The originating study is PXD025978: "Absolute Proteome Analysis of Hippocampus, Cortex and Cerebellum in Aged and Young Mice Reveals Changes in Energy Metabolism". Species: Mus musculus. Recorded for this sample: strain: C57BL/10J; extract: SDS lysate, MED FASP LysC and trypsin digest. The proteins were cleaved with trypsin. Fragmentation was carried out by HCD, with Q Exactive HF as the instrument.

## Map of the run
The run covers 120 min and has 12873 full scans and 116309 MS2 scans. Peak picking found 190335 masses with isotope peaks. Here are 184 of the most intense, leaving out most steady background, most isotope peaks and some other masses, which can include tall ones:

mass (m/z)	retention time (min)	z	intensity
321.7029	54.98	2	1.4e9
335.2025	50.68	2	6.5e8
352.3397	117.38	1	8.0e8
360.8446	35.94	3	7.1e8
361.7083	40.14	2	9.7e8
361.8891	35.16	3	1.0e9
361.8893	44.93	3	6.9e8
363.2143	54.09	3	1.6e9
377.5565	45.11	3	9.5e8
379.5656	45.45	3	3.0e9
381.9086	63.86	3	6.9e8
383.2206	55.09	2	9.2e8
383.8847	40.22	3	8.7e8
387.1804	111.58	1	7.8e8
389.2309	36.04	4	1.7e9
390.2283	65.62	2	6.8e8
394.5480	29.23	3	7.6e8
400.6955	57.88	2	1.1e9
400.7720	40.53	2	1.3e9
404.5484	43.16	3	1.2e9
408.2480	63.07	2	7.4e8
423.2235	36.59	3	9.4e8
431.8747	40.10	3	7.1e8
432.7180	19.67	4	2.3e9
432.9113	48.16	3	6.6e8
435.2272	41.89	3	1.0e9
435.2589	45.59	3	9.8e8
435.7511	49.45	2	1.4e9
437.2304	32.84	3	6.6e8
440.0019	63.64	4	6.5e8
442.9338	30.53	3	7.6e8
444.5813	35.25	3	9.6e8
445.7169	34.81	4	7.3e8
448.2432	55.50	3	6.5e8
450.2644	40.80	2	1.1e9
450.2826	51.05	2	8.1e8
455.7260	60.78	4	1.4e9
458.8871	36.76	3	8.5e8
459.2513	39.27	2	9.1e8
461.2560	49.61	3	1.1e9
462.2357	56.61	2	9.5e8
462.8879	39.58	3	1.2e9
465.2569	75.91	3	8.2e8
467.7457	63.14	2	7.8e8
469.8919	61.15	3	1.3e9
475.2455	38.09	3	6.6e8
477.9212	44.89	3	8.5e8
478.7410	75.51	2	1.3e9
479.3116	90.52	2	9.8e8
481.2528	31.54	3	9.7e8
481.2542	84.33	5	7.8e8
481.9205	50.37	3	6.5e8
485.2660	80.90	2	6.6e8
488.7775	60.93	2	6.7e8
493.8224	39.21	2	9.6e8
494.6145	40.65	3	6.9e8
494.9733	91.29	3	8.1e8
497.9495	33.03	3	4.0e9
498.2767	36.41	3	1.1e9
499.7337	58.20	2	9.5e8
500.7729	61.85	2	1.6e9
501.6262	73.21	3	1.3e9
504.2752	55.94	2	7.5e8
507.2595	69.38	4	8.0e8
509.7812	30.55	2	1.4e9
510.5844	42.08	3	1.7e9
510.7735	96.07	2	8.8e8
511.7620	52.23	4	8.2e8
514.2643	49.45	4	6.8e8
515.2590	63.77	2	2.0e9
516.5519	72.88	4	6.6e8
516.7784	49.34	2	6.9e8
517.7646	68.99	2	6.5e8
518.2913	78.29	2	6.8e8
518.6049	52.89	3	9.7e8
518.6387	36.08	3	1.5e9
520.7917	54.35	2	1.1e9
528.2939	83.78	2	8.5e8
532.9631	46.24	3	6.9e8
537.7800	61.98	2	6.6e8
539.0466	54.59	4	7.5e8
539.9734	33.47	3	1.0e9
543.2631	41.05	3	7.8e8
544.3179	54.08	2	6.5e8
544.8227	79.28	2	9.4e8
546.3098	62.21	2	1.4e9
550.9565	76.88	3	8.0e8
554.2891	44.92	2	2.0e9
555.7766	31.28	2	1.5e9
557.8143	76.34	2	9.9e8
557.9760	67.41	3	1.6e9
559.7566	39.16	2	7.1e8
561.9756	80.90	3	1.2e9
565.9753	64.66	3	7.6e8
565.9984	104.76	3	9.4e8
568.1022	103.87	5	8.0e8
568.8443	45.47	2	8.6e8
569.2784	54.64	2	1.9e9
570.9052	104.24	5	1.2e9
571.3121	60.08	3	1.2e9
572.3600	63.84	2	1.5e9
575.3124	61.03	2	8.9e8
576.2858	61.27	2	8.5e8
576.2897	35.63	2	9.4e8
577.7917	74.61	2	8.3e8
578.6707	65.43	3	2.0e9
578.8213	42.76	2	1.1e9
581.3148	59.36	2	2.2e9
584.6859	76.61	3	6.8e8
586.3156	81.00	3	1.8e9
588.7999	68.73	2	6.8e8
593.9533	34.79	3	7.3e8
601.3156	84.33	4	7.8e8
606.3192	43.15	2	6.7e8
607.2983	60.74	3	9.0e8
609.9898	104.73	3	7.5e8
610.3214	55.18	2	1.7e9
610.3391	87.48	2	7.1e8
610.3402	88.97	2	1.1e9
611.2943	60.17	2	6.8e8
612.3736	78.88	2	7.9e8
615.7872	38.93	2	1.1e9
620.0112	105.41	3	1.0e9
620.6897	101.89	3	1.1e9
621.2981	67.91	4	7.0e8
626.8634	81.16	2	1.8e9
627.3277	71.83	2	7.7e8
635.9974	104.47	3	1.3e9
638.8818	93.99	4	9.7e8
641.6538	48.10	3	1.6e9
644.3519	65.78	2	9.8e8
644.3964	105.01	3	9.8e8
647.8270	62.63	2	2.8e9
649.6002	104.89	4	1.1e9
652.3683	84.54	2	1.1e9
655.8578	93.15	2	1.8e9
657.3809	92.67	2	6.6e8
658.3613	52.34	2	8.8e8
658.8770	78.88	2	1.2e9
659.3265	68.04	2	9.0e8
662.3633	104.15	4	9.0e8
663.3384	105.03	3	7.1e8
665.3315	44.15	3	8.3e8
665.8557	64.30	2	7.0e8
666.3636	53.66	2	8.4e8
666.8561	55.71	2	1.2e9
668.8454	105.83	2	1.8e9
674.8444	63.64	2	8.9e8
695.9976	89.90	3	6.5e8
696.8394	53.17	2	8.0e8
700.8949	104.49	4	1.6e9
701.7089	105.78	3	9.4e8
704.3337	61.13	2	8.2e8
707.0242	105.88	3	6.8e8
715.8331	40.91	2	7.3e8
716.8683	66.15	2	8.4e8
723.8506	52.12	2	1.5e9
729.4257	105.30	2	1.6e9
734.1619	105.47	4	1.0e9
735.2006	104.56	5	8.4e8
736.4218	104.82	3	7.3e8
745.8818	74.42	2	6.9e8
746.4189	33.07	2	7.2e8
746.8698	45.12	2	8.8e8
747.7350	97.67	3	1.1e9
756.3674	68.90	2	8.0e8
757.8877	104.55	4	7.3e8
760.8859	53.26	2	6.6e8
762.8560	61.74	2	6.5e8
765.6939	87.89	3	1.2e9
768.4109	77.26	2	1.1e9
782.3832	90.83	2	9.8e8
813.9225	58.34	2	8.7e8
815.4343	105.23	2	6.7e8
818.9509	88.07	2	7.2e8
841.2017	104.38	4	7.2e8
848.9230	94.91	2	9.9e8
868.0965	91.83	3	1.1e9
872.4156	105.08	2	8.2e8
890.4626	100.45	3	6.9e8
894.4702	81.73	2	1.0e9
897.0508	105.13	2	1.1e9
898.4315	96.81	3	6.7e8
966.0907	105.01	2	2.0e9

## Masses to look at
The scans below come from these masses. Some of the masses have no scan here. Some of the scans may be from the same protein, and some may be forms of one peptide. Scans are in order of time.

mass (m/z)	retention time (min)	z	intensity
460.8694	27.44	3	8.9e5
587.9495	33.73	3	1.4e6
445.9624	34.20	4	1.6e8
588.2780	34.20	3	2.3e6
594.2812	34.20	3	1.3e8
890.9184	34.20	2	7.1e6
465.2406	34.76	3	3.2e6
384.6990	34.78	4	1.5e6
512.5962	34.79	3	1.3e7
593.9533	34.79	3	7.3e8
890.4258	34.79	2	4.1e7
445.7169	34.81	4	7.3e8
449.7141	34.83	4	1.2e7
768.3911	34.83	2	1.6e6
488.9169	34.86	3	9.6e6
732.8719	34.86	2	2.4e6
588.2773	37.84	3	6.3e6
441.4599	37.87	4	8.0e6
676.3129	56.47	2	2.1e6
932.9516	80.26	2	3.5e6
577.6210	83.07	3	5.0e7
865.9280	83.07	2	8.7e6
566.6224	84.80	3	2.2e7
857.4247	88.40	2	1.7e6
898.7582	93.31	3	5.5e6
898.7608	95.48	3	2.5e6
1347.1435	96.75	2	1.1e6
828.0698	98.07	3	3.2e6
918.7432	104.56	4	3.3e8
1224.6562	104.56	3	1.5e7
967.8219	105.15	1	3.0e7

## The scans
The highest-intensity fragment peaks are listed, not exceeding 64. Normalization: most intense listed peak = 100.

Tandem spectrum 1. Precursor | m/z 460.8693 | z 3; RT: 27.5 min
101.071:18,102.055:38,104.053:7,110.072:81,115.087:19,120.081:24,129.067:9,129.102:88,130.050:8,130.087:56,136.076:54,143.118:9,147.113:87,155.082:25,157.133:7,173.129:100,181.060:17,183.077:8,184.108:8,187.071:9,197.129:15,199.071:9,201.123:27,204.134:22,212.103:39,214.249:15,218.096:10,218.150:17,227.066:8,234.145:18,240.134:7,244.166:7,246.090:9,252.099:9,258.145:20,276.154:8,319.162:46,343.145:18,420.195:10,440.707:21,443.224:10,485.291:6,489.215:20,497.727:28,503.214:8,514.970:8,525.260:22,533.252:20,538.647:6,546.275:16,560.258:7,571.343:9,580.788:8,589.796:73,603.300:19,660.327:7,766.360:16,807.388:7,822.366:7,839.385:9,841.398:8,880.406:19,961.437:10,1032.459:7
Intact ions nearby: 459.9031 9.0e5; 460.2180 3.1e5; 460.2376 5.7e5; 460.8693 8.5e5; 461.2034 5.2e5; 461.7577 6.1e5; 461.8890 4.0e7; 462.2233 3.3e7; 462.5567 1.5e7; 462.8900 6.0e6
Interpretation: EDAANNYARGHY
Estimated probability: 95%
Protein: Tubulin alpha-1A chain (Tuba1a, P68369) (or a close relative)
Assigned peaks: 102.055 (a1) | 110.072 (imm. H) | 136.076 (imm. Y) | 227.066 (b2-H2O) | 440.707 (y7++) | 489.215 (y8-NH3++) | 497.727 (y8++) | 533.252 (y9++) | 560.258 (y10-NH3++) | 603.300 (y5) | 766.360 (y6) | 880.406 (y7)

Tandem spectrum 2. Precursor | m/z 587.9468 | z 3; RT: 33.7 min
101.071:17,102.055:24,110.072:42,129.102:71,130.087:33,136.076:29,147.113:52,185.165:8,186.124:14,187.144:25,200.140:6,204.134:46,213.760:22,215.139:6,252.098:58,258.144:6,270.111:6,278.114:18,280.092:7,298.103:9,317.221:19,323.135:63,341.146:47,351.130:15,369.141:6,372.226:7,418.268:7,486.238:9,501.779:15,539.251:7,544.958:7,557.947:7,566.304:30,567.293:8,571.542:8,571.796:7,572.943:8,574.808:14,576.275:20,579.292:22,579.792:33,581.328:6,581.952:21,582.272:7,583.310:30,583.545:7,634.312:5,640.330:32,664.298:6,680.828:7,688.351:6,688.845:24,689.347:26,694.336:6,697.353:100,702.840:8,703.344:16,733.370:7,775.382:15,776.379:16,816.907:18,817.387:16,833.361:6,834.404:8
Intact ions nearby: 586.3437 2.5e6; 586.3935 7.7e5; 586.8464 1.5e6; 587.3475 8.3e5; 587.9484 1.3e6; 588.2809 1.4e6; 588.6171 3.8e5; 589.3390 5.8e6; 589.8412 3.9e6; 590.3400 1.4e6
Interpretation: ED(-h2o)AANNYARGHYTIGK
Estimated probability: 80%
Other possibilities: E(-h2o)DAANNYARGHYTIGK (prob. 10%)
The peaks do not settle the modification site.
Protein: Tubulin alpha-1A chain (Tuba1a, P68369) (or a close relative)
Assigned peaks for the first candidate: 102.055 (a1) | 110.072 (imm. H) | 129.102 (y1-H2O) | 130.087 (y1-NH3) | 136.076 (imm. Y) | 147.113 (y1) | 186.124 (y2-H2O) | 187.144 (int TI-CO) | 204.134 (y2) | 215.139 (int TI) | 270.111 (a3) | 278.114 (int NY) | 280.092 (b3-H2O) | 298.103 (b3) | 317.221 (y3) | 341.146 (a4) | 351.130 (b4-H2O) | 369.141 (b4) | 418.268 (y4) | 501.779 (y9++) | 581.328 (y5) | 582.272 (p-NH3+++) | 583.310 (y10++) | 640.330 (y11++) | 688.351 (y12-H2O++) | 688.845 (y12-NH3++) | 689.347 (y12-NH3++ 13C) | 697.353 (y12++) | 816.907 (y15++)

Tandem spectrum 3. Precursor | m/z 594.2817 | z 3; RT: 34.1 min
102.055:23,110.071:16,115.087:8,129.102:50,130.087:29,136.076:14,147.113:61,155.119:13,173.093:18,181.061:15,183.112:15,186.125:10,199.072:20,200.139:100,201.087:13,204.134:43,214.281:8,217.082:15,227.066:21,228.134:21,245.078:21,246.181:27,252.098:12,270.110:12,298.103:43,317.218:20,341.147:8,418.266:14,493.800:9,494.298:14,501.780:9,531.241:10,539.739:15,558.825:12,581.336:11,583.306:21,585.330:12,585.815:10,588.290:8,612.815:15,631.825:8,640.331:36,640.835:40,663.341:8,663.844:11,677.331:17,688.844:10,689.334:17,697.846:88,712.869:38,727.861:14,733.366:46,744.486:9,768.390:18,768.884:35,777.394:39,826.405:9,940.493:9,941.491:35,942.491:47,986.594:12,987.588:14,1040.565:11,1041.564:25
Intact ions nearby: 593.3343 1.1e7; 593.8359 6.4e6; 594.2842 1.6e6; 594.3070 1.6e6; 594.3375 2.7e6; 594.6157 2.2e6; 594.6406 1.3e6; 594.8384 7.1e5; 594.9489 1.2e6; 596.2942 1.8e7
Interpretation: EDAAN(deam)NYARGHYTIGK
Estimated probability: 85%
Other possibilities: EDAANN(deam)YARGHYTIGK (prob. 10%)
The peaks do not settle the modification site.
Protein: Tubulin alpha-1A chain (Tuba1a, P68369) (or a close relative)
Assigned peaks for the first candidate: 102.055 (a1) | 110.071 (imm. H) | 129.102 (y1-H2O) | 130.087 (y1-NH3) | 136.076 (imm. Y) | 147.113 (y1) | 186.125 (y2-H2O) | 204.134 (y2) | 217.082 (a2) | 227.066 (b2-H2O) | 245.078 (b2) | 298.103 (b3-H2O) | 317.218 (y3) | 418.266 (y4) | 501.780 (y9++) | 581.336 (y5) | 583.306 (y10++) | 631.825 (y11-NH3++) | 640.331 (y11++) | 640.835 (y11++ 13C) | 688.844 (y12-H2O++) | 689.334 (y12-NH3++) | 697.846 (y12++) | 733.366 (y13++) | 768.884 (y14++) | 826.405 (y15++)

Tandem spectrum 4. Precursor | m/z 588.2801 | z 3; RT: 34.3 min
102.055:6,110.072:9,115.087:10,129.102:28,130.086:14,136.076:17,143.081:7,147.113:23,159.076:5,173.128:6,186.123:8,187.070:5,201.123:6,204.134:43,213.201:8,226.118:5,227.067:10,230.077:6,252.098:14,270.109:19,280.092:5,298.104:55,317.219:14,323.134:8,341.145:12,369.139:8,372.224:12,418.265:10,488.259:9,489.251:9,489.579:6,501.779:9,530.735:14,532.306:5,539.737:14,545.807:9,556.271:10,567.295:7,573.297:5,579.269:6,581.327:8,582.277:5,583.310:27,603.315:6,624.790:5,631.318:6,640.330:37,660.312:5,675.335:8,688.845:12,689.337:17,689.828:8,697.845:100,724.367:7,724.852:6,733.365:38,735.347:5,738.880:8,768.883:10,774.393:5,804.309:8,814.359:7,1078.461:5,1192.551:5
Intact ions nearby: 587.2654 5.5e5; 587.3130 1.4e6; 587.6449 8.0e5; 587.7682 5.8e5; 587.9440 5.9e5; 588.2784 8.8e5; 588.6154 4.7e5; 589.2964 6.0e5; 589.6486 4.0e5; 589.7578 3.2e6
Against scan 3, the neutral mass is about 18.00 Da lighter. Shared peaks include that scan's y1, y2, y3, y4, y5, y9++, y10++ and y11++. Moved by the same mass, divided by the ion's charge: scan 3's y12++ to 688.845, y13++ to 724.367.
Interpretation: EDAAN(-nh3)NYARGHYTIGK
Estimated probability: 70%
Other possibilities: EDAANN(-nh3)YARGHYTIGK (prob. 5%); something unlisted (prob. 25%)
The peaks do not settle the modification site.
Protein: Tubulin alpha-1A chain (Tuba1a, P68369) (or a close relative), if the peptide is right
Assigned peaks for the first candidate: 102.055 (a1) | 110.072 (imm. H) | 129.102 (y1-H2O) | 130.086 (y1-NH3) | 136.076 (imm. Y) | 147.113 (y1) | 186.123 (y2-H2O) | 201.123 (y4-NH3++) | 204.134 (y2) | 227.067 (b2-H2O) | 298.104 (b3-H2O) | 317.219 (y3) | 369.139 (b4-H2O) | 418.265 (y4) | 501.779 (y9++) | 581.327 (y5) | 582.277 (p-H2O+++) | 583.310 (y10++) | 631.318 (y11-H2O++) | 640.330 (y11++) | 688.845 (y12++) | 724.367 (y13++)

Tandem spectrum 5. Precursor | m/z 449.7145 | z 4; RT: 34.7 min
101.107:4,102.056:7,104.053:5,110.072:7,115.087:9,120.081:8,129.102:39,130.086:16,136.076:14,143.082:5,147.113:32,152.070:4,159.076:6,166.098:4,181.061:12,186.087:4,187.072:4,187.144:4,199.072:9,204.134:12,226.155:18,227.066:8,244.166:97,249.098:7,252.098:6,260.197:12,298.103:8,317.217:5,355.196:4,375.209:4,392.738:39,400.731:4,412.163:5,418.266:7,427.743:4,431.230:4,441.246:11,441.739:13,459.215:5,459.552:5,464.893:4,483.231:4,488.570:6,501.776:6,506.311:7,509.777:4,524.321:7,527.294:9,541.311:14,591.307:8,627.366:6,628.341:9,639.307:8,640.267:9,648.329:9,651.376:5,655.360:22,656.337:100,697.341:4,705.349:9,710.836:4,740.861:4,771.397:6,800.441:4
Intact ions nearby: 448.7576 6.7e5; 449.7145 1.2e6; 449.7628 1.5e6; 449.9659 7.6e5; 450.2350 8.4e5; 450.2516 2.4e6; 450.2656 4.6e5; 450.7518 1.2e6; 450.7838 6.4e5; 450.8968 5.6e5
Against scan 3, the neutral mass is about 15.01 Da heavier. The peaks in common include that scan's y1, y2, y3 and y4. Moved by the same mass, divided by the ion's charge: scan 3's y12++ to 705.349, y13++ to 740.861.
Interpretation: EDAANNYARGH(ox)YTIGK
Estimated probability: 65%
Other possibilities: something unlisted (prob. 35%)
Protein: Tubulin alpha-1A chain (Tuba1a, P68369) (or a close relative), if the peptide is right
Assigned peaks: 101.107 (imm. K) | 102.056 (a1) | 110.072 (imm. H) | 129.102 (y1-H2O) | 130.086 (y1-NH3) | 136.076 (imm. Y) | 147.113 (y1) | 204.134 (y2) | 227.066 (b2-H2O) | 298.103 (b3-H2O) | 317.217 (y3) | 418.266 (y4) | 509.777 (y9++) | 591.307 (y10++) | 648.329 (y11++) | 705.349 (y12++) | 740.861 (y13++)

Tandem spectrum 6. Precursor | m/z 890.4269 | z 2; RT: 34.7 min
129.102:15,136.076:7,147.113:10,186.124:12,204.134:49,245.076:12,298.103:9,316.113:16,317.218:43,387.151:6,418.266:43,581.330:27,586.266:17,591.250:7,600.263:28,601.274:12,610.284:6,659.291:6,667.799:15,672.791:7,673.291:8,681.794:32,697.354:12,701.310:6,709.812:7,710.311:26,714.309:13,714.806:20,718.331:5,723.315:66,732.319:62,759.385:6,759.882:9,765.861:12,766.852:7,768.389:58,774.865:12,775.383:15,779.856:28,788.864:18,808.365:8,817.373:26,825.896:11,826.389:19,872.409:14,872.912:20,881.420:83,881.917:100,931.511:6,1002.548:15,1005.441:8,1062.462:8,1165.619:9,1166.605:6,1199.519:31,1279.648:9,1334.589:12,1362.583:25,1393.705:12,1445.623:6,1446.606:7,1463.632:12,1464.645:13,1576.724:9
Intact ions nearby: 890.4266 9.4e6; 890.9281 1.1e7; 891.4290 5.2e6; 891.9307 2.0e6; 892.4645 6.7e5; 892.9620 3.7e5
Compared with scan 3, this peptide measures about 0.98 Da lighter. Recurring here: scan 3's b2, y1, y2, y3, y4 and y5. Moved by the same mass, divided by the ion's charge: that scan's y12++ to 697.354, y14++ to 768.389, y15++ to 825.896.
Interpretation: EDAANNYARGHYTIGK
Estimated probability: 99%
Protein: Tubulin alpha-1A chain (Tuba1a, P68369) (or a close relative)
Assigned peaks: 129.102 (y1-H2O) | 136.076 (imm. Y) | 147.113 (y1) | 186.124 (y2-H2O) | 204.134 (y2) | 245.076 (b2) | 298.103 (b3-H2O) | 316.113 (b3) | 317.218 (y3) | 387.151 (b4) | 418.266 (y4) | 581.330 (y5) | 600.263 (b11++) | 672.791 (b12-H2O++) | 673.291 (b12-H2O++ 13C) | 681.794 (b12++) | 697.354 (y12++) | 723.315 (b13-H2O++) | 732.319 (b13++) | 759.385 (y14-H2O++) | 759.882 (y14-NH3++) | 768.389 (y14++) | 779.856 (b14-H2O++) | 788.864 (b14++) | 808.365 (b15-H2O++) | 817.373 (b15++) | 825.896 (y15++) | 881.420 (p-H2O++) | 881.917 (p-NH3++) | 931.511 (y8) | 1002.548 (y9) | 1005.441 (b9) | 1062.462 (b10) | 1165.619 (y10) | 1199.519 (b11) | 1279.648 (y11) | 1334.589 (a12) | 1362.583 (b12) | 1393.705 (y12) | 1445.623 (b13-H2O) | 1446.606 (b13-NH3) | 1463.632 (b13) | 1464.645 (b13 13C) | 1576.724 (b14)

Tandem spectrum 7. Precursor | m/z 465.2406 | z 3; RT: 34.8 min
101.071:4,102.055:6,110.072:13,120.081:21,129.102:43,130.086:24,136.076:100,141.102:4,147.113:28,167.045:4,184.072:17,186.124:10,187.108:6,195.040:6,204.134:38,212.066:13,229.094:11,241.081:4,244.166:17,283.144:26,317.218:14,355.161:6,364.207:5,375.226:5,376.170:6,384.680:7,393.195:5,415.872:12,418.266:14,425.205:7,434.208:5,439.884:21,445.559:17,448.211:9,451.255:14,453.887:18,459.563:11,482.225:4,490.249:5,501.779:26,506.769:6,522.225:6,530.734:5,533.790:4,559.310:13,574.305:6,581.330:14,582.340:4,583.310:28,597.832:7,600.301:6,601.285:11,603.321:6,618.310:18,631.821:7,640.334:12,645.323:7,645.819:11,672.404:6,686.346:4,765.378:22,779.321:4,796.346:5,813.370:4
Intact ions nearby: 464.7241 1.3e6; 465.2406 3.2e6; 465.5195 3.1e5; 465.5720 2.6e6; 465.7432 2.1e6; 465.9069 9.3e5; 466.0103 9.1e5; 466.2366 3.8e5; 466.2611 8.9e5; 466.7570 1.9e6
Relative to scan 6, the neutral mass is about 386.14 Da lighter. The peaks in common include scan 6's y1, y2, y3, y4 and y5. Shifted by that mass: that scan's b11 to 813.370 (b7 here).
Interpretation: NNYARGHYTIGK
Estimated probability: 99%
Protein: Tubulin alpha-1A chain (Tuba1a, P68369) (or a close relative)
Assigned peaks: 110.072 (imm. H) | 129.102 (y1-H2O) | 130.086 (y1-NH3) | 136.076 (imm. Y) | 147.113 (y1) | 186.124 (y2-H2O) | 187.108 (y2-NH3) | 204.134 (y2) | 212.066 (b2-NH3) | 229.094 (b2) | 317.218 (y3) | 418.266 (y4) | 459.563 (p-NH3+++) | 501.779 (y9++) | 530.734 (b9-NH3++) | 574.305 (y10-H2O++) | 581.330 (y5) | 583.310 (y10++) | 601.285 (b5-H2O) | 631.821 (y11-NH3++) | 640.334 (y11++) | 796.346 (b7-NH3) | 813.370 (b7)

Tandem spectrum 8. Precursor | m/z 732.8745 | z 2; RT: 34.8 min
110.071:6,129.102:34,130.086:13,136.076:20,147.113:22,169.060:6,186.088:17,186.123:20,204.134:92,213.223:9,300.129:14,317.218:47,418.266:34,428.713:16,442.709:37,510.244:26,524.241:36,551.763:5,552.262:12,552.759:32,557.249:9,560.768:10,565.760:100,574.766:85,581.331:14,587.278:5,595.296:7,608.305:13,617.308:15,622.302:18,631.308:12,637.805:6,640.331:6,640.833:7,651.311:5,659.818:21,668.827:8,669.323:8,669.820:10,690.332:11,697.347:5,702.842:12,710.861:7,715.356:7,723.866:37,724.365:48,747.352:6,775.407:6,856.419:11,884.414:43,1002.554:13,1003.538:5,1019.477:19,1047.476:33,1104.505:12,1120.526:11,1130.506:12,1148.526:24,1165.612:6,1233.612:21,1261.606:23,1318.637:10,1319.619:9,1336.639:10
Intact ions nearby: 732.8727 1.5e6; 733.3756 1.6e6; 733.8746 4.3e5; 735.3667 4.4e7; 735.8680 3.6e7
Against scan 7, this peptide measures about 71.03 Da heavier. Shared peaks include that scan's y1, y2, y3, y4, y5 and y11++. Moved by the same mass: that scan's b2 to 300.129 (b3 here), b7 to 884.414 (b8 here).
Interpretation: ANNYARGHYTIGK
Estimated probability: 99%
Protein: Tubulin alpha-1A chain (Tuba1a, P68369) (or a close relative)
Assigned peaks: 110.071 (imm. H) | 129.102 (y1-H2O) | 130.086 (y1-NH3) | 136.076 (imm. Y) | 147.113 (y1) | 169.060 (b2-NH3) | 186.088 (b2) | 186.123 (y2-H2O) | 204.134 (y2) | 300.129 (b3) | 317.218 (y3) | 418.266 (y4) | 442.709 (b8++) | 524.241 (b9++) | 565.760 (b10-H2O++) | 574.766 (b10++) | 581.331 (y5) | 622.302 (b11-H2O++) | 631.308 (b11++) | 640.331 (y11++) | 640.833 (y11++ 13C) | 651.311 (b12-NH3++) | 659.818 (b12++) | 690.332 (b6) | 697.347 (y12++) | 723.866 (p-H2O++) | 724.365 (p-NH3++) | 747.352 (b7) | 775.407 (y7) | 856.419 (a8) | 884.414 (b8) | 1002.554 (y9) | 1019.477 (a9) | 1047.476 (b9) | 1120.526 (a10) | 1130.506 (b10-H2O) | 1148.526 (b10) | 1165.612 (y10) | 1233.612 (a11) | 1261.606 (b11) | 1318.637 (b12)

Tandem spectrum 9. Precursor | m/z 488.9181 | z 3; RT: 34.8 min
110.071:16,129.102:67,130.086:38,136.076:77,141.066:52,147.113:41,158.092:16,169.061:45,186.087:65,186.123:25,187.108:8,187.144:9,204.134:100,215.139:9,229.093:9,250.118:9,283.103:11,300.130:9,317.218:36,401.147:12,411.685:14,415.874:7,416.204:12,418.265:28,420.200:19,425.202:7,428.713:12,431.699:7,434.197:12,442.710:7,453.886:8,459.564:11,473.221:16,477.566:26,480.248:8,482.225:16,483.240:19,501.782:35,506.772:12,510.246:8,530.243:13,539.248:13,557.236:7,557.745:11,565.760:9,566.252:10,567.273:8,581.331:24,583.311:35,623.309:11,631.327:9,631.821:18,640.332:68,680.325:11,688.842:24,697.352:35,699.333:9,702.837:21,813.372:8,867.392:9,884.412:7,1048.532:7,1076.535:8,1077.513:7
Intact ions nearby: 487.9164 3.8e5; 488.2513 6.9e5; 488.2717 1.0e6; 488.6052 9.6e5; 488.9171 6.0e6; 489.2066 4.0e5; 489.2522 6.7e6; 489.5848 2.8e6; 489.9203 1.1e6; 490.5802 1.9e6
The same neutral mass as scan 8, at another charge and at about the same time. Recurring here: scan 8's b8++, y1, y2, y3, y4, y5, y11++ and y12++.
Interpretation: ANNYARGHYTIGK
Estimated probability: 99%
Protein: Tubulin alpha-1A chain (Tuba1a, P68369) (or a close relative)
Assigned peaks: 110.071 (imm. H) | 129.102 (y1-H2O) | 130.086 (y1-NH3) | 136.076 (imm. Y) | 147.113 (y1) | 158.092 (a2) | 169.061 (b2-NH3) | 186.087 (b2) | 186.123 (y2-H2O) | 187.108 (y2-NH3) | 187.144 (int TI-CO) | 204.134 (y2) | 215.139 (int TI) | 229.093 (int NN) | 283.103 (b3-NH3) | 300.130 (b3) | 317.218 (y3) | 418.265 (y4) | 434.197 (b8-NH3++) | 442.710 (b8++) | 483.240 (p-NH3+++) | 501.782 (y9++) | 565.760 (b10-H2O++) | 566.252 (b10-NH3++) | 581.331 (y5) | 583.311 (y10++) | 631.327 (y11-H2O++) | 631.821 (y11-NH3++) | 640.332 (y11++) | 688.842 (y12-NH3++) | 697.352 (y12++) | 867.392 (b8-NH3) | 884.412 (b8)

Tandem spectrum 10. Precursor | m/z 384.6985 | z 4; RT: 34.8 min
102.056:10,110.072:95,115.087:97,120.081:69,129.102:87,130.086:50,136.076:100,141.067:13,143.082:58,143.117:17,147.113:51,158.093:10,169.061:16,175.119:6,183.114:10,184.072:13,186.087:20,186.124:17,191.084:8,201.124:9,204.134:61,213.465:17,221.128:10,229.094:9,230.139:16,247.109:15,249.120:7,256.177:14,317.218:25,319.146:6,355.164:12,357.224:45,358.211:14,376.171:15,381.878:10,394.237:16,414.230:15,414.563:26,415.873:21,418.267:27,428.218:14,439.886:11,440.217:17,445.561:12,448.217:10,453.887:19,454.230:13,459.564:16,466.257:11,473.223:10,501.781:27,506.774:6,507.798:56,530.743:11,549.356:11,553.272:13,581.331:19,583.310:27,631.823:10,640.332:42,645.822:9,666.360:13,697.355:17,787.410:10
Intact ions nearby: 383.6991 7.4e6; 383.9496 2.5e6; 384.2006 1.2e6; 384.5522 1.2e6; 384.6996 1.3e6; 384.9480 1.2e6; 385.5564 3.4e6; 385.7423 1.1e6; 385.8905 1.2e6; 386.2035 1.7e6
Relative to scan 8, the neutral mass is about 71.03 Da heavier. The peaks in common include scan 8's y1, y2, y3, y4, y5, y11++ and y12++.
Interpretation: AANNYARGHYTIGK
Estimated probability: 99%
Protein: Tubulin alpha-1A chain (Tuba1a, P68369) (or a close relative)
Assigned peaks: 110.072 (imm. H) | 115.087 (a2) | 129.102 (y1-H2O) | 130.086 (y1-NH3) | 136.076 (imm. Y) | 143.082 (b2) | 147.113 (y1) | 158.093 (int AN-CO) | 186.087 (int AN) | 186.124 (y2-H2O) | 201.124 (y4-NH3++) | 204.134 (y2) | 229.094 (int NN) | 317.218 (y3) | 418.267 (y4) | 466.257 (y8++) | 501.781 (y9++) | 581.331 (y5) | 583.310 (y10++) | 631.823 (y11-NH3++) | 640.332 (y11++) | 697.355 (y12++)

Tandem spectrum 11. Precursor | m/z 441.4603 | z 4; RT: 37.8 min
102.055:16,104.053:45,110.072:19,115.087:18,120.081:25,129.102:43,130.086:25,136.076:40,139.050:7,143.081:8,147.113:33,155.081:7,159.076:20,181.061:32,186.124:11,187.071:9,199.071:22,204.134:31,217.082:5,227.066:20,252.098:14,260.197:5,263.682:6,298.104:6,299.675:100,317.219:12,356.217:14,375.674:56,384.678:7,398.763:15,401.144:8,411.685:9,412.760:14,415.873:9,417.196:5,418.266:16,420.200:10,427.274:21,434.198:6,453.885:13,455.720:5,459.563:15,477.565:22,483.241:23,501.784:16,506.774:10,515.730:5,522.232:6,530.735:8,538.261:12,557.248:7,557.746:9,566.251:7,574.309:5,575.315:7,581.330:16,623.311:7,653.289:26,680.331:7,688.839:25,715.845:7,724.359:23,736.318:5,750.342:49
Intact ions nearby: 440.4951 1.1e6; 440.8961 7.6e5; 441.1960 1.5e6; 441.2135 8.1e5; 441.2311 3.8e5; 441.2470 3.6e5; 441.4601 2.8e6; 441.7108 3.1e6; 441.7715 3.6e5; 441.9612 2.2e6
Interpretation: EDAAN(-nh3)NYARGHYTIGK
Estimated probability: 35%
Other possibilities: EDAANN(-nh3)YARGHYTIGK (prob. 35%); something unlisted (prob. 30%)
The peaks do not settle the modification site.
Protein: Tubulin alpha-1A chain (Tuba1a, P68369) (or a close relative), if the peptide is right
Assigned peaks for the first candidate: 102.055 (a1) | 110.072 (imm. H) | 129.102 (y1-H2O) | 130.086 (y1-NH3) | 136.076 (imm. Y) | 147.113 (y1) | 186.124 (y2-H2O) | 204.134 (y2) | 217.082 (a2) | 227.066 (b2-H2O) | 298.104 (b3-H2O) | 317.219 (y3) | 418.266 (y4) | 459.563 (y12+++) | 483.241 (y13+++) | 574.309 (y10-H2O++) | 581.330 (y5) | 680.331 (y12-NH3++) | 688.839 (y12++) | 715.845 (y13-NH3++) | 724.359 (y13++)

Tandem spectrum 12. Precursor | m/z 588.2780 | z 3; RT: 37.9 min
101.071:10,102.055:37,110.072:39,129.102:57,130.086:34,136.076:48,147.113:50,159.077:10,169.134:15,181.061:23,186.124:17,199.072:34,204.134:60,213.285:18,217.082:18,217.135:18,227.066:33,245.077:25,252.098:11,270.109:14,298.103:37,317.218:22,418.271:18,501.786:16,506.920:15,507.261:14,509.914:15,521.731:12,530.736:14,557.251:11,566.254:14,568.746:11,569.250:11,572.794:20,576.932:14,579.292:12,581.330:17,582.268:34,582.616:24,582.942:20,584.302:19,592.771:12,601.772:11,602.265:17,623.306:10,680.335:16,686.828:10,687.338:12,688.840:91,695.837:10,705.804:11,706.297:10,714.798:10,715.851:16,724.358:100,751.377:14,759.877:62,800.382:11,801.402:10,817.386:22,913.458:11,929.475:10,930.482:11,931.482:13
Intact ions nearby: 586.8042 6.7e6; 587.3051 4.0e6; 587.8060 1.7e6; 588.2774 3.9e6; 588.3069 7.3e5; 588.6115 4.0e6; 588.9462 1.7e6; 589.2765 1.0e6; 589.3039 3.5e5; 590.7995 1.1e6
Interpretation: EDAAN(-nh3)NYARGHYTIGK
Estimated probability: 35%
Other possibilities: EDAANN(-nh3)YARGHYTIGK (prob. 35%); something unlisted (prob. 30%)
The peaks do not settle the modification site.
Protein: Tubulin alpha-1A chain (Tuba1a, P68369) (or a close relative), if the peptide is right
Assigned peaks for the first candidate: 102.055 (a1) | 110.072 (imm. H) | 129.102 (y1-H2O) | 130.086 (y1-NH3) | 136.076 (imm. Y) | 147.113 (y1) | 186.124 (y2-H2O) | 204.134 (y2) | 217.082 (a2) | 227.066 (b2-H2O) | 245.077 (b2) | 298.103 (b3-H2O) | 317.218 (y3) | 418.271 (y4) | 506.920 (y14+++) | 581.330 (y5) | 582.268 (p-H2O+++) | 688.840 (y12++) | 714.798 (b13-H2O++) | 715.851 (y13-NH3++) | 724.358 (y13++) | 759.877 (y14++) | 817.386 (y15++)

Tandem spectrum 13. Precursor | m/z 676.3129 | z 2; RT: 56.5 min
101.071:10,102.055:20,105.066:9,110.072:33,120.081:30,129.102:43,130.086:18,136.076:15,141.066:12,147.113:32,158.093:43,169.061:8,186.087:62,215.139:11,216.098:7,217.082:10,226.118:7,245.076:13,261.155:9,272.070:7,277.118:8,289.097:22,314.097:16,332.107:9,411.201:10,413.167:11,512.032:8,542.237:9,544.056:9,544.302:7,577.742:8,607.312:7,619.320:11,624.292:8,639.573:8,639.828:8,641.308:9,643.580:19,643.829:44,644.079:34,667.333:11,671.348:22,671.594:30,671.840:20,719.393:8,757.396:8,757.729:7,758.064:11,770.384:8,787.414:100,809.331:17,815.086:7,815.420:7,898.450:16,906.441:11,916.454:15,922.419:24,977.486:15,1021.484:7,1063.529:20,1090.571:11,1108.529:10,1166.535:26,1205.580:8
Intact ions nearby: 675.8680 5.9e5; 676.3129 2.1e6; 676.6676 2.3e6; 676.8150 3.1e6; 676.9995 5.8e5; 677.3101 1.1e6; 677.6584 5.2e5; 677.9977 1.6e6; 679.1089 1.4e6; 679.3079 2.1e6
Interpretation: NACFEPANQMVK
Estimated probability: 99%
Protein: Tubulin alpha-1A chain (Tuba1a, P68369) (or a close relative)
Assigned peaks: 101.071 (imm. Q) | 102.055 (imm. E) | 120.081 (imm. F) | 129.102 (y1-H2O) | 130.086 (y1-NH3) | 147.113 (y1) | 158.093 (a2) | 169.061 (b2-NH3) | 186.087 (b2) | 272.070 (b3-NH3) | 289.097 (b3) | 411.201 (int PANQ) | 542.237 (int PANQM) | 619.320 (y5) | 641.308 (int PANQMV) | 770.384 (y7-NH3) | 787.414 (y7) | 898.450 (y8-H2O) | 916.454 (y8) | 1063.529 (y9) | 1166.535 (y10)

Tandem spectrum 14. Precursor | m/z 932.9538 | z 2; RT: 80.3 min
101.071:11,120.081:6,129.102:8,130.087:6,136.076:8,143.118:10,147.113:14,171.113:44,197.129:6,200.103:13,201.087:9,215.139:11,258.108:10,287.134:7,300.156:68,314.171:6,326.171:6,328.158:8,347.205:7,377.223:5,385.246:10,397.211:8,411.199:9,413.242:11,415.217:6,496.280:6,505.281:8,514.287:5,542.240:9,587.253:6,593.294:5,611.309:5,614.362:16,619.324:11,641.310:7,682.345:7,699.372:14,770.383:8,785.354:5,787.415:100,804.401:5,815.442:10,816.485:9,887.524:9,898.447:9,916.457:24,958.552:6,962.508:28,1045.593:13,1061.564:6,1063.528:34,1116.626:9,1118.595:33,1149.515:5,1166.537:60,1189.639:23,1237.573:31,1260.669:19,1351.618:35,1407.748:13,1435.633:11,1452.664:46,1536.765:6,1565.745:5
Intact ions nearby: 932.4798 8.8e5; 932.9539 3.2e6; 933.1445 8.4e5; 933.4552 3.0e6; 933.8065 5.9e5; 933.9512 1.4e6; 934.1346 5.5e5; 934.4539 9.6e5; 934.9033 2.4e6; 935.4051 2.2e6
Compared with scan 13, this peptide measures about 513.28 Da heavier. Shared peaks include that scan's y1, y5, y7, y8, y9 and y10. Shifted by that mass: that scan's b2 to 699.372 (b7 here).
Interpretation: VAEITNACFEPANQMVK
Estimated probability: 99%
Protein: Tubulin alpha-1A chain (Tuba1a, P68369) (or a close relative)
Assigned peaks: 101.071 (imm. Q) | 120.081 (imm. F) | 129.102 (y1-H2O) | 130.087 (y1-NH3) | 143.118 (a2) | 147.113 (y1) | 171.113 (b2) | 197.129 (int IT-H2O) | 201.087 (int AE) | 215.139 (int IT) | 287.134 (int TNA) | 300.156 (b3) | 314.171 (int AEI) | 377.223 (y3) | 385.246 (a4) | 411.199 (int PANQ) | 413.242 (b4) | 415.217 (int AEIT) | 496.280 (b5-H2O) | 505.281 (y4) | 514.287 (b5) | 542.240 (int PANQM) | 611.309 (b6-NH3) | 619.324 (y5) | 641.310 (int PANQMV) | 682.345 (b7-NH3) | 699.372 (b7) | 770.383 (y7-NH3) | 785.354 (b8-NH3) | 787.415 (y7) | 898.447 (y8-H2O) | 916.457 (y8) | 1063.528 (y9) | 1149.515 (y10-NH3) | 1166.537 (y10) | 1237.573 (y11) | 1351.618 (y12) | 1435.633 (y13-NH3) | 1452.664 (y13) | 1565.745 (y14)

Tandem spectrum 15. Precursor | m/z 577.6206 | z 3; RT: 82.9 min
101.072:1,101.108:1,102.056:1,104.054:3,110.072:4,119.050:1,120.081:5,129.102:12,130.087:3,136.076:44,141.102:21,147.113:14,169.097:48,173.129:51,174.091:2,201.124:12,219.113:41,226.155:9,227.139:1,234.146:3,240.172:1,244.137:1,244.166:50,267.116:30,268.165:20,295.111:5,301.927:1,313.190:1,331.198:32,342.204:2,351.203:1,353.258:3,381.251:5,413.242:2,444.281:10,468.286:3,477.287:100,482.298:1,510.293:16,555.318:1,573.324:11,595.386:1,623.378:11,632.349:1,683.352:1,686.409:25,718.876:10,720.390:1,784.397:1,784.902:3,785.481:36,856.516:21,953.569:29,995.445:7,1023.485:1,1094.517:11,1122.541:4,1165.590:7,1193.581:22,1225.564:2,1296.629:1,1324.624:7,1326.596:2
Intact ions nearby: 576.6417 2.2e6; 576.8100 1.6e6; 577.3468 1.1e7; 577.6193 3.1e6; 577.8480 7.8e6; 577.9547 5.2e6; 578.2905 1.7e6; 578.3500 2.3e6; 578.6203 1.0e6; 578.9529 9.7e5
Interpretation: YMACCLLYRGDVVPK
Estimated probability: 90%
Protein: Tubulin alpha-1A chain (Tuba1a, P68369) (or a close relative)
Assigned peaks: 101.108 (imm. K) | 104.054 (imm. M) | 129.102 (y1-H2O) | 130.087 (y1-NH3) | 136.076 (imm. Y) | 147.113 (y1) | 226.155 (y2-H2O) | 227.139 (y2-NH3) | 244.166 (y2) | 267.116 (a2) | 295.111 (b2) | 683.352 (y12++) | 718.876 (y13++) | 784.397 (y14++)
Further peaks fit a co-eluting peptide: SIPAVLEIPSK/2 at m/z 577.35, with 201.124 (b2) | 234.146 (y2) | 331.198 (y3) | 444.281 (y4) | 573.324 (y5) | 686.409 (y6) | 785.481 (y7) | 856.516 (y8) | 953.569 (y9)

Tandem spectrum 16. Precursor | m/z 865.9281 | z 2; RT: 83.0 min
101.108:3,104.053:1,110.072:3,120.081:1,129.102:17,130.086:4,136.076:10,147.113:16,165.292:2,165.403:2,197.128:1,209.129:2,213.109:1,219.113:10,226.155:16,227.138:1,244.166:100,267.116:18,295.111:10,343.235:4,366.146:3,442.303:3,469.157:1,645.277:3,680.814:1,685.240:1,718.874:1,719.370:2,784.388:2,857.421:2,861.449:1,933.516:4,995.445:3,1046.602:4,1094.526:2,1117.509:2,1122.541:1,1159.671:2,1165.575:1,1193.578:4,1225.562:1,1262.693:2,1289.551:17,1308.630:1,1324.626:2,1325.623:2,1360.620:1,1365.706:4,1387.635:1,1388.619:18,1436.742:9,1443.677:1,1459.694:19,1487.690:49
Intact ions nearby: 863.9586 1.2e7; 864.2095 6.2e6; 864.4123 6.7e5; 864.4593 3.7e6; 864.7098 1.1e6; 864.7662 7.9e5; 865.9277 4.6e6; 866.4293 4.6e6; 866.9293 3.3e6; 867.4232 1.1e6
Same neutral mass as scan 15, at another charge and at about the same time. The peaks in common include scan 15's b2, y1, y2, y13++ and y14++.
Interpretation: YMACCLLYRGDVVPK
Estimated probability: 99%
Protein: Tubulin alpha-1A chain (Tuba1a, P68369) (or a close relative)
Assigned peaks: 101.108 (imm. K) | 104.053 (imm. M) | 129.102 (y1-H2O) | 130.086 (y1-NH3) | 136.076 (imm. Y) | 147.113 (y1) | 197.128 (int VP) | 226.155 (y2-H2O) | 227.138 (y2-NH3) | 244.166 (y2) | 267.116 (a2) | 295.111 (b2) | 343.235 (y3) | 366.146 (b3) | 442.303 (y4) | 469.157 (b4) | 645.277 (b11++) | 718.874 (y13++) | 719.370 (y13++ 13C) | 784.388 (y14++) | 857.421 (p-NH3++) | 933.516 (y8) | 1046.602 (y9) | 1117.509 (b9) | 1262.693 (y11) | 1289.551 (b11) | 1360.620 (a12) | 1365.706 (y12) | 1388.619 (b12) | 1436.742 (y13) | 1459.694 (a13) | 1487.690 (b13)

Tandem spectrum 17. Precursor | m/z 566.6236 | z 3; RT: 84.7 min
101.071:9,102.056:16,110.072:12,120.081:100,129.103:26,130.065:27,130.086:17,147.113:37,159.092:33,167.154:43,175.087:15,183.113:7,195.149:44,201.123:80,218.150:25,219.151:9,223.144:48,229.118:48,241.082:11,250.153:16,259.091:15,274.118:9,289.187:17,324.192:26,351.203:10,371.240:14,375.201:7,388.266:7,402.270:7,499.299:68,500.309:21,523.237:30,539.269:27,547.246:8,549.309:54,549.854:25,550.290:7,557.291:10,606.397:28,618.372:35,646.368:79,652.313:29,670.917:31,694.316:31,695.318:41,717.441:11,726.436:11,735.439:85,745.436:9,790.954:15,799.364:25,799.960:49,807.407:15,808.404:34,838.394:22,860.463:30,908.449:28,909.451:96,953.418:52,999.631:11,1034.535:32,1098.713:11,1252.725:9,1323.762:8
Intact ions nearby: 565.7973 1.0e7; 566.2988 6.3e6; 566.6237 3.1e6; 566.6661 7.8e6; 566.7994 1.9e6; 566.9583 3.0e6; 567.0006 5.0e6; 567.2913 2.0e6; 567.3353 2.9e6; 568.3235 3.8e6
Interpretation: RTIQFVDWCPTGFK
Estimated probability: 99%
Protein: Tubulin alpha-1A chain (Tuba1a, P68369) (or a close relative)
Assigned peaks: 101.071 (imm. Q) | 120.081 (imm. F) | 129.103 (y1-H2O) | 130.086 (y1-NH3) | 147.113 (y1) | 159.092 (imm. W) | 250.153 (b4++) | 351.203 (y3) | 371.240 (b3) | 375.201 (int QFV) | 499.299 (b4) | 549.309 (y5) | 618.372 (a5) | 646.368 (b5) | 652.313 (y6) | 717.441 (a6) | 745.436 (b6) | 838.394 (y7) | 860.463 (b7) | 953.418 (y8)

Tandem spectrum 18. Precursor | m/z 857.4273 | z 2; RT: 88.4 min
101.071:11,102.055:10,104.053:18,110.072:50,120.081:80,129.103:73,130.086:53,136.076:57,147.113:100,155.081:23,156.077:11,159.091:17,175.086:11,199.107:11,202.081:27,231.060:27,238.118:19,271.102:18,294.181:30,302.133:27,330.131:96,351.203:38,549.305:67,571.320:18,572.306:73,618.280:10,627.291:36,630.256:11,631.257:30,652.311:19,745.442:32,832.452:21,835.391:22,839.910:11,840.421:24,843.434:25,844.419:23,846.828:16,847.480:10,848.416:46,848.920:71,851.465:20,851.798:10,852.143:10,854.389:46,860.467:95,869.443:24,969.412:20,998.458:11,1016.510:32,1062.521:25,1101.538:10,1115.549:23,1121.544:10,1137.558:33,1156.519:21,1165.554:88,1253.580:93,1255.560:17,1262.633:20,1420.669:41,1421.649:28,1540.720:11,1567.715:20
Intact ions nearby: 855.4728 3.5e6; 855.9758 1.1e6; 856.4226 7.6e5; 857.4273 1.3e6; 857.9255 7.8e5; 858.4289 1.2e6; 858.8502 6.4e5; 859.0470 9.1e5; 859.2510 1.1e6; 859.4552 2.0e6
Relative to scan 17, the neutral mass is about 15.99 Da heavier. Recurring here: scan 17's b6, b7, y1, y3, y5 and y6. Moved by the same mass: scan 17's y7 to 854.389, y8 to 969.412.
Interpretation: RTIQFVDW(ox)CPTGFK
Estimated probability: 90%
Protein: Tubulin alpha-1A chain (Tuba1a, P68369) (or a close relative)
Assigned peaks: 101.071 (imm. Q) | 120.081 (imm. F) | 129.103 (y1-H2O) | 130.086 (y1-NH3) | 147.113 (y1) | 159.091 (imm. W) | 199.107 (int PT) | 294.181 (y2) | 351.203 (y3) | 549.305 (y5) | 652.311 (y6) | 745.442 (b6) | 843.434 (b7-NH3) | 848.416 (p-H2O++) | 848.920 (p-NH3++) | 854.389 (y7) | 860.467 (b7) | 969.412 (y8) | 1062.521 (b8) | 1137.558 (a9) | 1165.554 (b9) | 1420.669 (b12) | 1540.720 (y13-NH3) | 1567.715 (b13)

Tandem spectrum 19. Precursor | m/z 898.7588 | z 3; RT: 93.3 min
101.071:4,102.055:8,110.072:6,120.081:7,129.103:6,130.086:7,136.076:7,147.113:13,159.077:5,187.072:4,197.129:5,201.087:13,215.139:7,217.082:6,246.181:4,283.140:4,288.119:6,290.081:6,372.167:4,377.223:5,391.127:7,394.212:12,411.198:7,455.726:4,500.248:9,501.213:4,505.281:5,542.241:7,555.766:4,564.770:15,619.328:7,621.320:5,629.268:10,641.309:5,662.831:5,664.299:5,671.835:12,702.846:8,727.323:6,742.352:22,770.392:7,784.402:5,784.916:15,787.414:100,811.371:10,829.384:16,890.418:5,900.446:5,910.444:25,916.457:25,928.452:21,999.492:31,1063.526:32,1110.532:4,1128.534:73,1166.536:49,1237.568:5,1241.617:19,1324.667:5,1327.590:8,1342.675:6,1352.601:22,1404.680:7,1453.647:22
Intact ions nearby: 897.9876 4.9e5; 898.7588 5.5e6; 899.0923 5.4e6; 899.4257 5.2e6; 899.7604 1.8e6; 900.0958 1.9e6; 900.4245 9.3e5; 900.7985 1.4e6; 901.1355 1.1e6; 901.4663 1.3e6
Relative to scan 14, the neutral mass is about 829.36 Da heavier. Recurring here: that scan's y3, y4, y5, y7, y8, y9, y10 and y11.
Interpretation: AYHEQLSVAEITN(deam)ACFEPANQMVK
Estimated probability: 99%
Protein: Tubulin alpha-1A chain (Tuba1a, P68369) (or a close relative)
Assigned peaks: 101.071 (imm. Q) | 102.055 (imm. E) | 110.072 (imm. H) | 120.081 (imm. F) | 129.103 (y1-H2O) | 130.086 (y1-NH3) | 136.076 (imm. Y) | 147.113 (y1) | 159.077 (int N(deam)A-CO) | 187.072 (int N(deam)A) | 197.129 (int IT-H2O) | 201.087 (int AE) | 215.139 (int IT) | 217.082 (int TN(deam)) | 246.181 (y2) | 283.140 (int PAN) | 288.119 (int TN(deam)A) | 290.081 (int N(deam)AC) | 372.167 (b3) | 377.223 (y3) | 391.127 (int TN(deam)AC) | 394.212 (y7++) | 411.198 (int PANQ) | 455.726 (b8-H2O++) | 500.248 (b9++) | 501.213 (b4) | 505.281 (y4) | 542.241 (int PANQM) | 555.766 (b10-H2O++) | 564.770 (b10++) | 619.328 (y5) | 629.268 (b5) | 641.309 (int PANQMV) | 662.831 (b12-H2O++) | 671.835 (b12++) | 727.323 (y13++) | 742.352 (b6) | 770.392 (y7-NH3) | 787.414 (y7) | 811.371 (b7-H2O) | 829.384 (b7) | 910.444 (b8-H2O) | 916.457 (y8) | 928.452 (b8) | 999.492 (b9) | 1063.526 (y9) | 1110.532 (b10-H2O) | 1128.534 (b10) | 1166.536 (y10) | 1237.568 (y11) | 1241.617 (b11) | 1342.675 (b12) | 1352.601 (y12) | 1453.647 (y13)

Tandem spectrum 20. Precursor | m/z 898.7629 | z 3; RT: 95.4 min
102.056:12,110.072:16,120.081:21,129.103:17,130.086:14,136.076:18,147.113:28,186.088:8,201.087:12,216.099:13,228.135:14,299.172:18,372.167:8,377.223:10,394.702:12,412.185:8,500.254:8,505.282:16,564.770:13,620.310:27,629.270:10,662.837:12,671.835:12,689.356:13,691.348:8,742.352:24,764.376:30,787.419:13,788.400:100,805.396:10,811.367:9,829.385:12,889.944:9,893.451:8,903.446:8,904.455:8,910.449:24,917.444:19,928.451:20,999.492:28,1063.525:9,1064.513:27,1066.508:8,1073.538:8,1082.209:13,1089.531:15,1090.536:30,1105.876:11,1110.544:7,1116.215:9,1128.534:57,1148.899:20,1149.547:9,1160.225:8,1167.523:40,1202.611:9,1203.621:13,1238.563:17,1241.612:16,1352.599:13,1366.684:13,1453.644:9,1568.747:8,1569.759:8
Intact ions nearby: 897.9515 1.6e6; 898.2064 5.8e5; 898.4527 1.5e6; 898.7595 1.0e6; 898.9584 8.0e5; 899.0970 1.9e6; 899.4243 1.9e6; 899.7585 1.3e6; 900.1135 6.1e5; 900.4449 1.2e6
The same precursor as scan 19, but 2 min later. A modification may sit on another residue here, which would move the fragments between the two sites. The peaks in common include that scan's b10++, b11, b12++, y1, y3, y4, y12 and y13.
Interpretation: AYHEQLSVAEITNACFEPAN(deam)QMVK
Estimated probability: 98%
Protein: Tubulin alpha-1A chain (Tuba1a, P68369) (or a close relative)
Assigned peaks: 102.056 (imm. E) | 110.072 (imm. H) | 120.081 (imm. F) | 129.103 (y1-H2O) | 130.086 (y1-NH3) | 136.076 (imm. Y) | 147.113 (y1) | 186.088 (int NA) | 201.087 (int AE) | 216.099 (int TN) | 372.167 (b3) | 377.223 (y3) | 394.702 (y7++) | 412.185 (int PAN(deam)Q) | 500.254 (b9++) | 505.282 (y4) | 564.770 (b10++) | 620.310 (y5) | 629.270 (b5) | 662.837 (b12-H2O++) | 671.835 (b12++) | 691.348 (y6) | 742.352 (b6) | 764.376 (b14++) | 788.400 (y7) | 811.367 (b7-H2O) | 829.385 (b7) | 910.449 (b8-H2O) | 917.444 (y8) | 928.451 (b8) | 999.492 (b9) | 1064.513 (y9) | 1128.534 (b10) | 1167.523 (y10) | 1238.563 (y11) | 1241.612 (b11) | 1352.599 (y12) | 1453.644 (y13)

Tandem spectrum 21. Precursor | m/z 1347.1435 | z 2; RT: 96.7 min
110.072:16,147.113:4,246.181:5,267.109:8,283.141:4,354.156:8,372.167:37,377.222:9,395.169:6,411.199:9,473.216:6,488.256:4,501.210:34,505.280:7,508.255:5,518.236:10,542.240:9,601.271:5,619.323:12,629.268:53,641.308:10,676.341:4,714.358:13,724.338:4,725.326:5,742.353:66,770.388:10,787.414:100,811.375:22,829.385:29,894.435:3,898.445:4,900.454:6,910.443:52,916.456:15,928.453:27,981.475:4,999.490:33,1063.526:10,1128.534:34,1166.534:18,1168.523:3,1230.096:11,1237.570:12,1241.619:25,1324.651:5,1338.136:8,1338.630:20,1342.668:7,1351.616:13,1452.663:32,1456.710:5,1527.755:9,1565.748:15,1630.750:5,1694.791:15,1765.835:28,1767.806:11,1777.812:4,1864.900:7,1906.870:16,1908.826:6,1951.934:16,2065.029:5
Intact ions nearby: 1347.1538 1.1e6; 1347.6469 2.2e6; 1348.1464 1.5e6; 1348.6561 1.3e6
Against scan 19, the neutral mass is about 0.98 Da lighter. Recurring here: that scan's y3, y4, y5, y7, y8, y9, y10 and y11. Moved by the same mass: that scan's y12 to 1351.616, y13 to 1452.663.
Interpretation: AYHEQLSVAEITNACFEPANQMVK
Estimated probability: 99%
Protein: Tubulin alpha-1A chain (Tuba1a, P68369) (or a close relative)
Assigned peaks: 110.072 (imm. H) | 147.113 (y1) | 246.181 (y2) | 267.109 (int HE) | 283.141 (int PAN) | 354.156 (b3-H2O) | 372.167 (b3) | 377.222 (y3) | 395.169 (int HEQ) | 411.199 (int PANQ) | 473.216 (a4) | 488.256 (y4-NH3) | 501.210 (b4) | 505.280 (y4) | 508.255 (int HEQL) | 542.240 (int PANQM) | 601.271 (a5) | 619.323 (y5) | 629.268 (b5) | 641.308 (int PANQMV) | 714.358 (a6) | 724.338 (b6-H2O) | 725.326 (b6-NH3) | 742.353 (b6) | 770.388 (y7-NH3) | 787.414 (y7) | 811.375 (b7-H2O) | 829.385 (b7) | 898.445 (y8-H2O) | 900.454 (a8) | 910.443 (b8-H2O) | 916.456 (y8) | 928.453 (b8) | 981.475 (b9-H2O) | 999.490 (b9) | 1063.526 (y9) | 1128.534 (b10) | 1166.534 (y10) | 1230.096 (y22++) | 1237.570 (y11) | 1241.619 (b11) | 1324.651 (b12-H2O) | 1338.136 (p-H2O++) | 1338.630 (p-NH3++) | 1342.668 (b12) | 1351.616 (y12) | 1452.663 (y13) | 1456.710 (b13) | 1527.755 (b14) | 1565.748 (y14) | 1630.750 (b15) | 1694.791 (y15) | 1765.835 (y16) | 1777.812 (b16) | 1864.900 (y17) | 1906.870 (b17) | 1951.934 (y18) | 2065.029 (y19)

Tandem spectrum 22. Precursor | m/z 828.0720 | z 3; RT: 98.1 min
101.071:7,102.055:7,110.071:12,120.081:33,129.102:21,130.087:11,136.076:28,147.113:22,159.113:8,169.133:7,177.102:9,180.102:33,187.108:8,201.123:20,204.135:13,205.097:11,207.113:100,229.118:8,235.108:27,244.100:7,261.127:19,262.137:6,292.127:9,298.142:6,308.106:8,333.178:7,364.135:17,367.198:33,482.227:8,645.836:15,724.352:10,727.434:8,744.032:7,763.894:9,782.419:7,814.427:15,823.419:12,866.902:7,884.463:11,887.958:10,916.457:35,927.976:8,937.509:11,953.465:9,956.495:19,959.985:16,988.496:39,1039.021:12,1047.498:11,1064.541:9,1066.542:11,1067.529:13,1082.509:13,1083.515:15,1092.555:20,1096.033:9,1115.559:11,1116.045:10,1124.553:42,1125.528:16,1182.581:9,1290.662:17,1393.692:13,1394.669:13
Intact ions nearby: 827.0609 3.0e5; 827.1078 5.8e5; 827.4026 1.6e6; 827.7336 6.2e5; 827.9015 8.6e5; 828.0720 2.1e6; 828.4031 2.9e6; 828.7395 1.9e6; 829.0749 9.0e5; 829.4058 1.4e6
Interpretation: SFGGGTGSGFTSLLM(ox)ERLSVDYGK
Estimated probability: 99%
Protein: Tubulin alpha-1A chain (Tuba1a, P68369) (or a close relative)
Assigned peaks: 102.055 (imm. E) | 120.081 (imm. F) | 129.102 (y1-H2O) | 130.087 (y1-NH3) | 136.076 (imm. Y) | 147.113 (y1) | 177.102 (int FG-CO) | 187.108 (y2-NH3) | 201.123 (int SL) | 204.135 (y2) | 205.097 (int FG) | 207.113 (a2) | 235.108 (b2) | 261.127 (int LM(ox)) | 292.127 (b3) | 367.198 (y3) | 482.227 (y4) | 763.894 (y13++) | 782.419 (y14-CH4SO++) | 814.427 (y14++) | 884.463 (y16-CH4SO++) | 887.958 (y15++) | 916.457 (y16++) | 937.509 (y8) | 956.495 (y18-CH4SO++) | 959.985 (y17++) | 988.496 (y18++) | 1039.021 (y19++) | 1066.542 (y9) | 1067.529 (y20++) | 1092.555 (y22-CH4SO++) | 1096.033 (y21++) | 1115.559 (y22-H2O++) | 1116.045 (y22-NH3++) | 1124.553 (y22++)

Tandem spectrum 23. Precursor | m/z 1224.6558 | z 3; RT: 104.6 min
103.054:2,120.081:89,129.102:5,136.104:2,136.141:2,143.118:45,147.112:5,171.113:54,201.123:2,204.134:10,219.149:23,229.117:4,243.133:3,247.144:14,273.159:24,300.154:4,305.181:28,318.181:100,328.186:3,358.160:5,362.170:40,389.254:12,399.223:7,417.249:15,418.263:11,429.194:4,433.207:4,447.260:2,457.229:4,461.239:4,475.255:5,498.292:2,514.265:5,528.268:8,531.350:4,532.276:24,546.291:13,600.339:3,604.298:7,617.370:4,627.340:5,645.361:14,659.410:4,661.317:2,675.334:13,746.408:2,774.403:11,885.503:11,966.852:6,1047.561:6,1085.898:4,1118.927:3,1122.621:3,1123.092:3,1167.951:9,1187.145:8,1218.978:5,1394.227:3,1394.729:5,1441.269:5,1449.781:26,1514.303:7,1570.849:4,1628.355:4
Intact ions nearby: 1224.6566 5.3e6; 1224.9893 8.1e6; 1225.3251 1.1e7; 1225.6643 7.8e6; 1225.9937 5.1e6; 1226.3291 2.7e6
Interpretation: AVFVDLEPTVIDEVRTGTYRQLFHPEQLITGK
Estimated probability: 90%
Protein: Tubulin alpha-1A chain (Tuba1a, P68369) (or a close relative)
Assigned peaks: 120.081 (imm. F) | 129.102 (y1-H2O) | 143.118 (a2) | 147.112 (y1) | 171.113 (b2) | 201.123 (y4-NH3++) | 204.134 (y2) | 219.149 (int VF-CO) | 229.117 (int DL) | 243.133 (int LE) | 247.144 (int VF) | 305.181 (y3) | 318.181 (b3) | 328.186 (int VDL) | 358.160 (int DLE) | 362.170 (int FVD) | 389.254 (a4) | 417.249 (b4) | 418.263 (y4) | 457.229 (int VDLE) | 461.239 (int VFVD) | 475.255 (int FVDL) | 514.265 (b5-H2O) | 531.350 (y5) | 532.276 (b5) | 617.370 (a6) | 645.361 (b6) | 659.410 (y6) | 746.408 (a7) | 774.403 (b7) | 885.503 (y8) | 1118.927 (y29+++) | 1122.621 (y19++) | 1167.951 (y30+++) | 1187.145 (y20++) | 1218.978 (p-NH3+++) | 1394.227 (b24++) | 1394.729 (b24++ 13C) | 1441.269 (y25-NH3++) | 1449.781 (y25++) | 1514.303 (y26++) | 1570.849 (y27++) | 1628.355 (y28++)

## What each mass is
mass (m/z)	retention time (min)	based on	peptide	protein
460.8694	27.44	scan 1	EDAANNYARGHY	Tuba1a (or a close relative)
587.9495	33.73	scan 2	ED(-h2o)AANNYARGHYTIGK (site uncertain)	Tuba1a (or a close relative)
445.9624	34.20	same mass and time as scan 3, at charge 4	EDAAN(deam)NYARGHYTIGK (site uncertain)	Tuba1a (or a close relative)
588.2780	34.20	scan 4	EDAAN(-nh3)NYARGHYTIGK (uncertain)	Tuba1a (or a close relative), if the peptide is right
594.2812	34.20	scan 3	EDAAN(deam)NYARGHYTIGK (site uncertain)	Tuba1a (or a close relative)
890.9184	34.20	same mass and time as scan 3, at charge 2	EDAAN(deam)NYARGHYTIGK (site uncertain)	Tuba1a (or a close relative)
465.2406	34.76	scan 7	NNYARGHYTIGK	Tuba1a (or a close relative)
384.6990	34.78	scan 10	AANNYARGHYTIGK	Tuba1a (or a close relative)
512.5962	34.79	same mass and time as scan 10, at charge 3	AANNYARGHYTIGK	Tuba1a (or a close relative)
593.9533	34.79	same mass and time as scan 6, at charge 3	EDAANNYARGHYTIGK	Tuba1a (or a close relative)
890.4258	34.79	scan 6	EDAANNYARGHYTIGK	Tuba1a (or a close relative)
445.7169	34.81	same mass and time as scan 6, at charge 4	EDAANNYARGHYTIGK	Tuba1a (or a close relative)
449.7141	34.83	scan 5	EDAANNYARGH(ox)YTIGK (uncertain)	Tuba1a (or a close relative), if the peptide is right
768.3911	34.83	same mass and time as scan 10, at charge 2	AANNYARGHYTIGK	Tuba1a (or a close relative)
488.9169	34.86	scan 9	ANNYARGHYTIGK	Tuba1a (or a close relative)
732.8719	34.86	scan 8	ANNYARGHYTIGK	Tuba1a (or a close relative)
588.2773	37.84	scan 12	EDAAN(-nh3)NYARGHYTIGK (only a guess)	Tuba1a (or a close relative), if the peptide is right
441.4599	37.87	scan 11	EDAAN(-nh3)NYARGHYTIGK (only a guess)	Tuba1a (or a close relative), if the peptide is right
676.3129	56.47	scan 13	NACFEPANQMVK	Tuba1a (or a close relative)
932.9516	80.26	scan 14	VAEITNACFEPANQMVK	Tuba1a (or a close relative)
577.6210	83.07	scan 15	YMACCLLYRGDVVPK	Tuba1a (or a close relative)
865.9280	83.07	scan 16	YMACCLLYRGDVVPK	Tuba1a (or a close relative)
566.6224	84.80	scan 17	RTIQFVDWCPTGFK	Tuba1a (or a close relative)
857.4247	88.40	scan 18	RTIQFVDW(ox)CPTGFK	Tuba1a (or a close relative)
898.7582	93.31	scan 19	AYHEQLSVAEITN(deam)ACFEPANQMVK	Tuba1a (or a close relative)
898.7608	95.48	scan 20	AYHEQLSVAEITNACFEPAN(deam)QMVK	Tuba1a (or a close relative)
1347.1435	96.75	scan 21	AYHEQLSVAEITNACFEPANQMVK	Tuba1a (or a close relative)
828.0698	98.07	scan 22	SFGGGTGSGFTSLLM(ox)ERLSVDYGK	Tuba1a (or a close relative)
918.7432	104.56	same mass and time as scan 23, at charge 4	AVFVDLEPTVIDEVRTGTYRQLFHPEQLITGK	Tuba1a (or a close relative)
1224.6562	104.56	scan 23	AVFVDLEPTVIDEVRTGTYRQLFHPEQLITGK	Tuba1a (or a close relative)
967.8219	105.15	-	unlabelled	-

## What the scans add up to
- Scans 1, 2, 3, 6, 7, 8, 9, 10, 13, 14, 15, 16, 17, 18, 19, 20, 21, 22 and 23: 12 peptides of Tubulin alpha-1A chain (Tuba1a, P68369). These scans cover residues 65-112, 140-163, 281-304, 312-326 and 339-352 of its 451 residues. Each could also come from a close relative. Scans 4, 5, 11 and 12 may belong here too.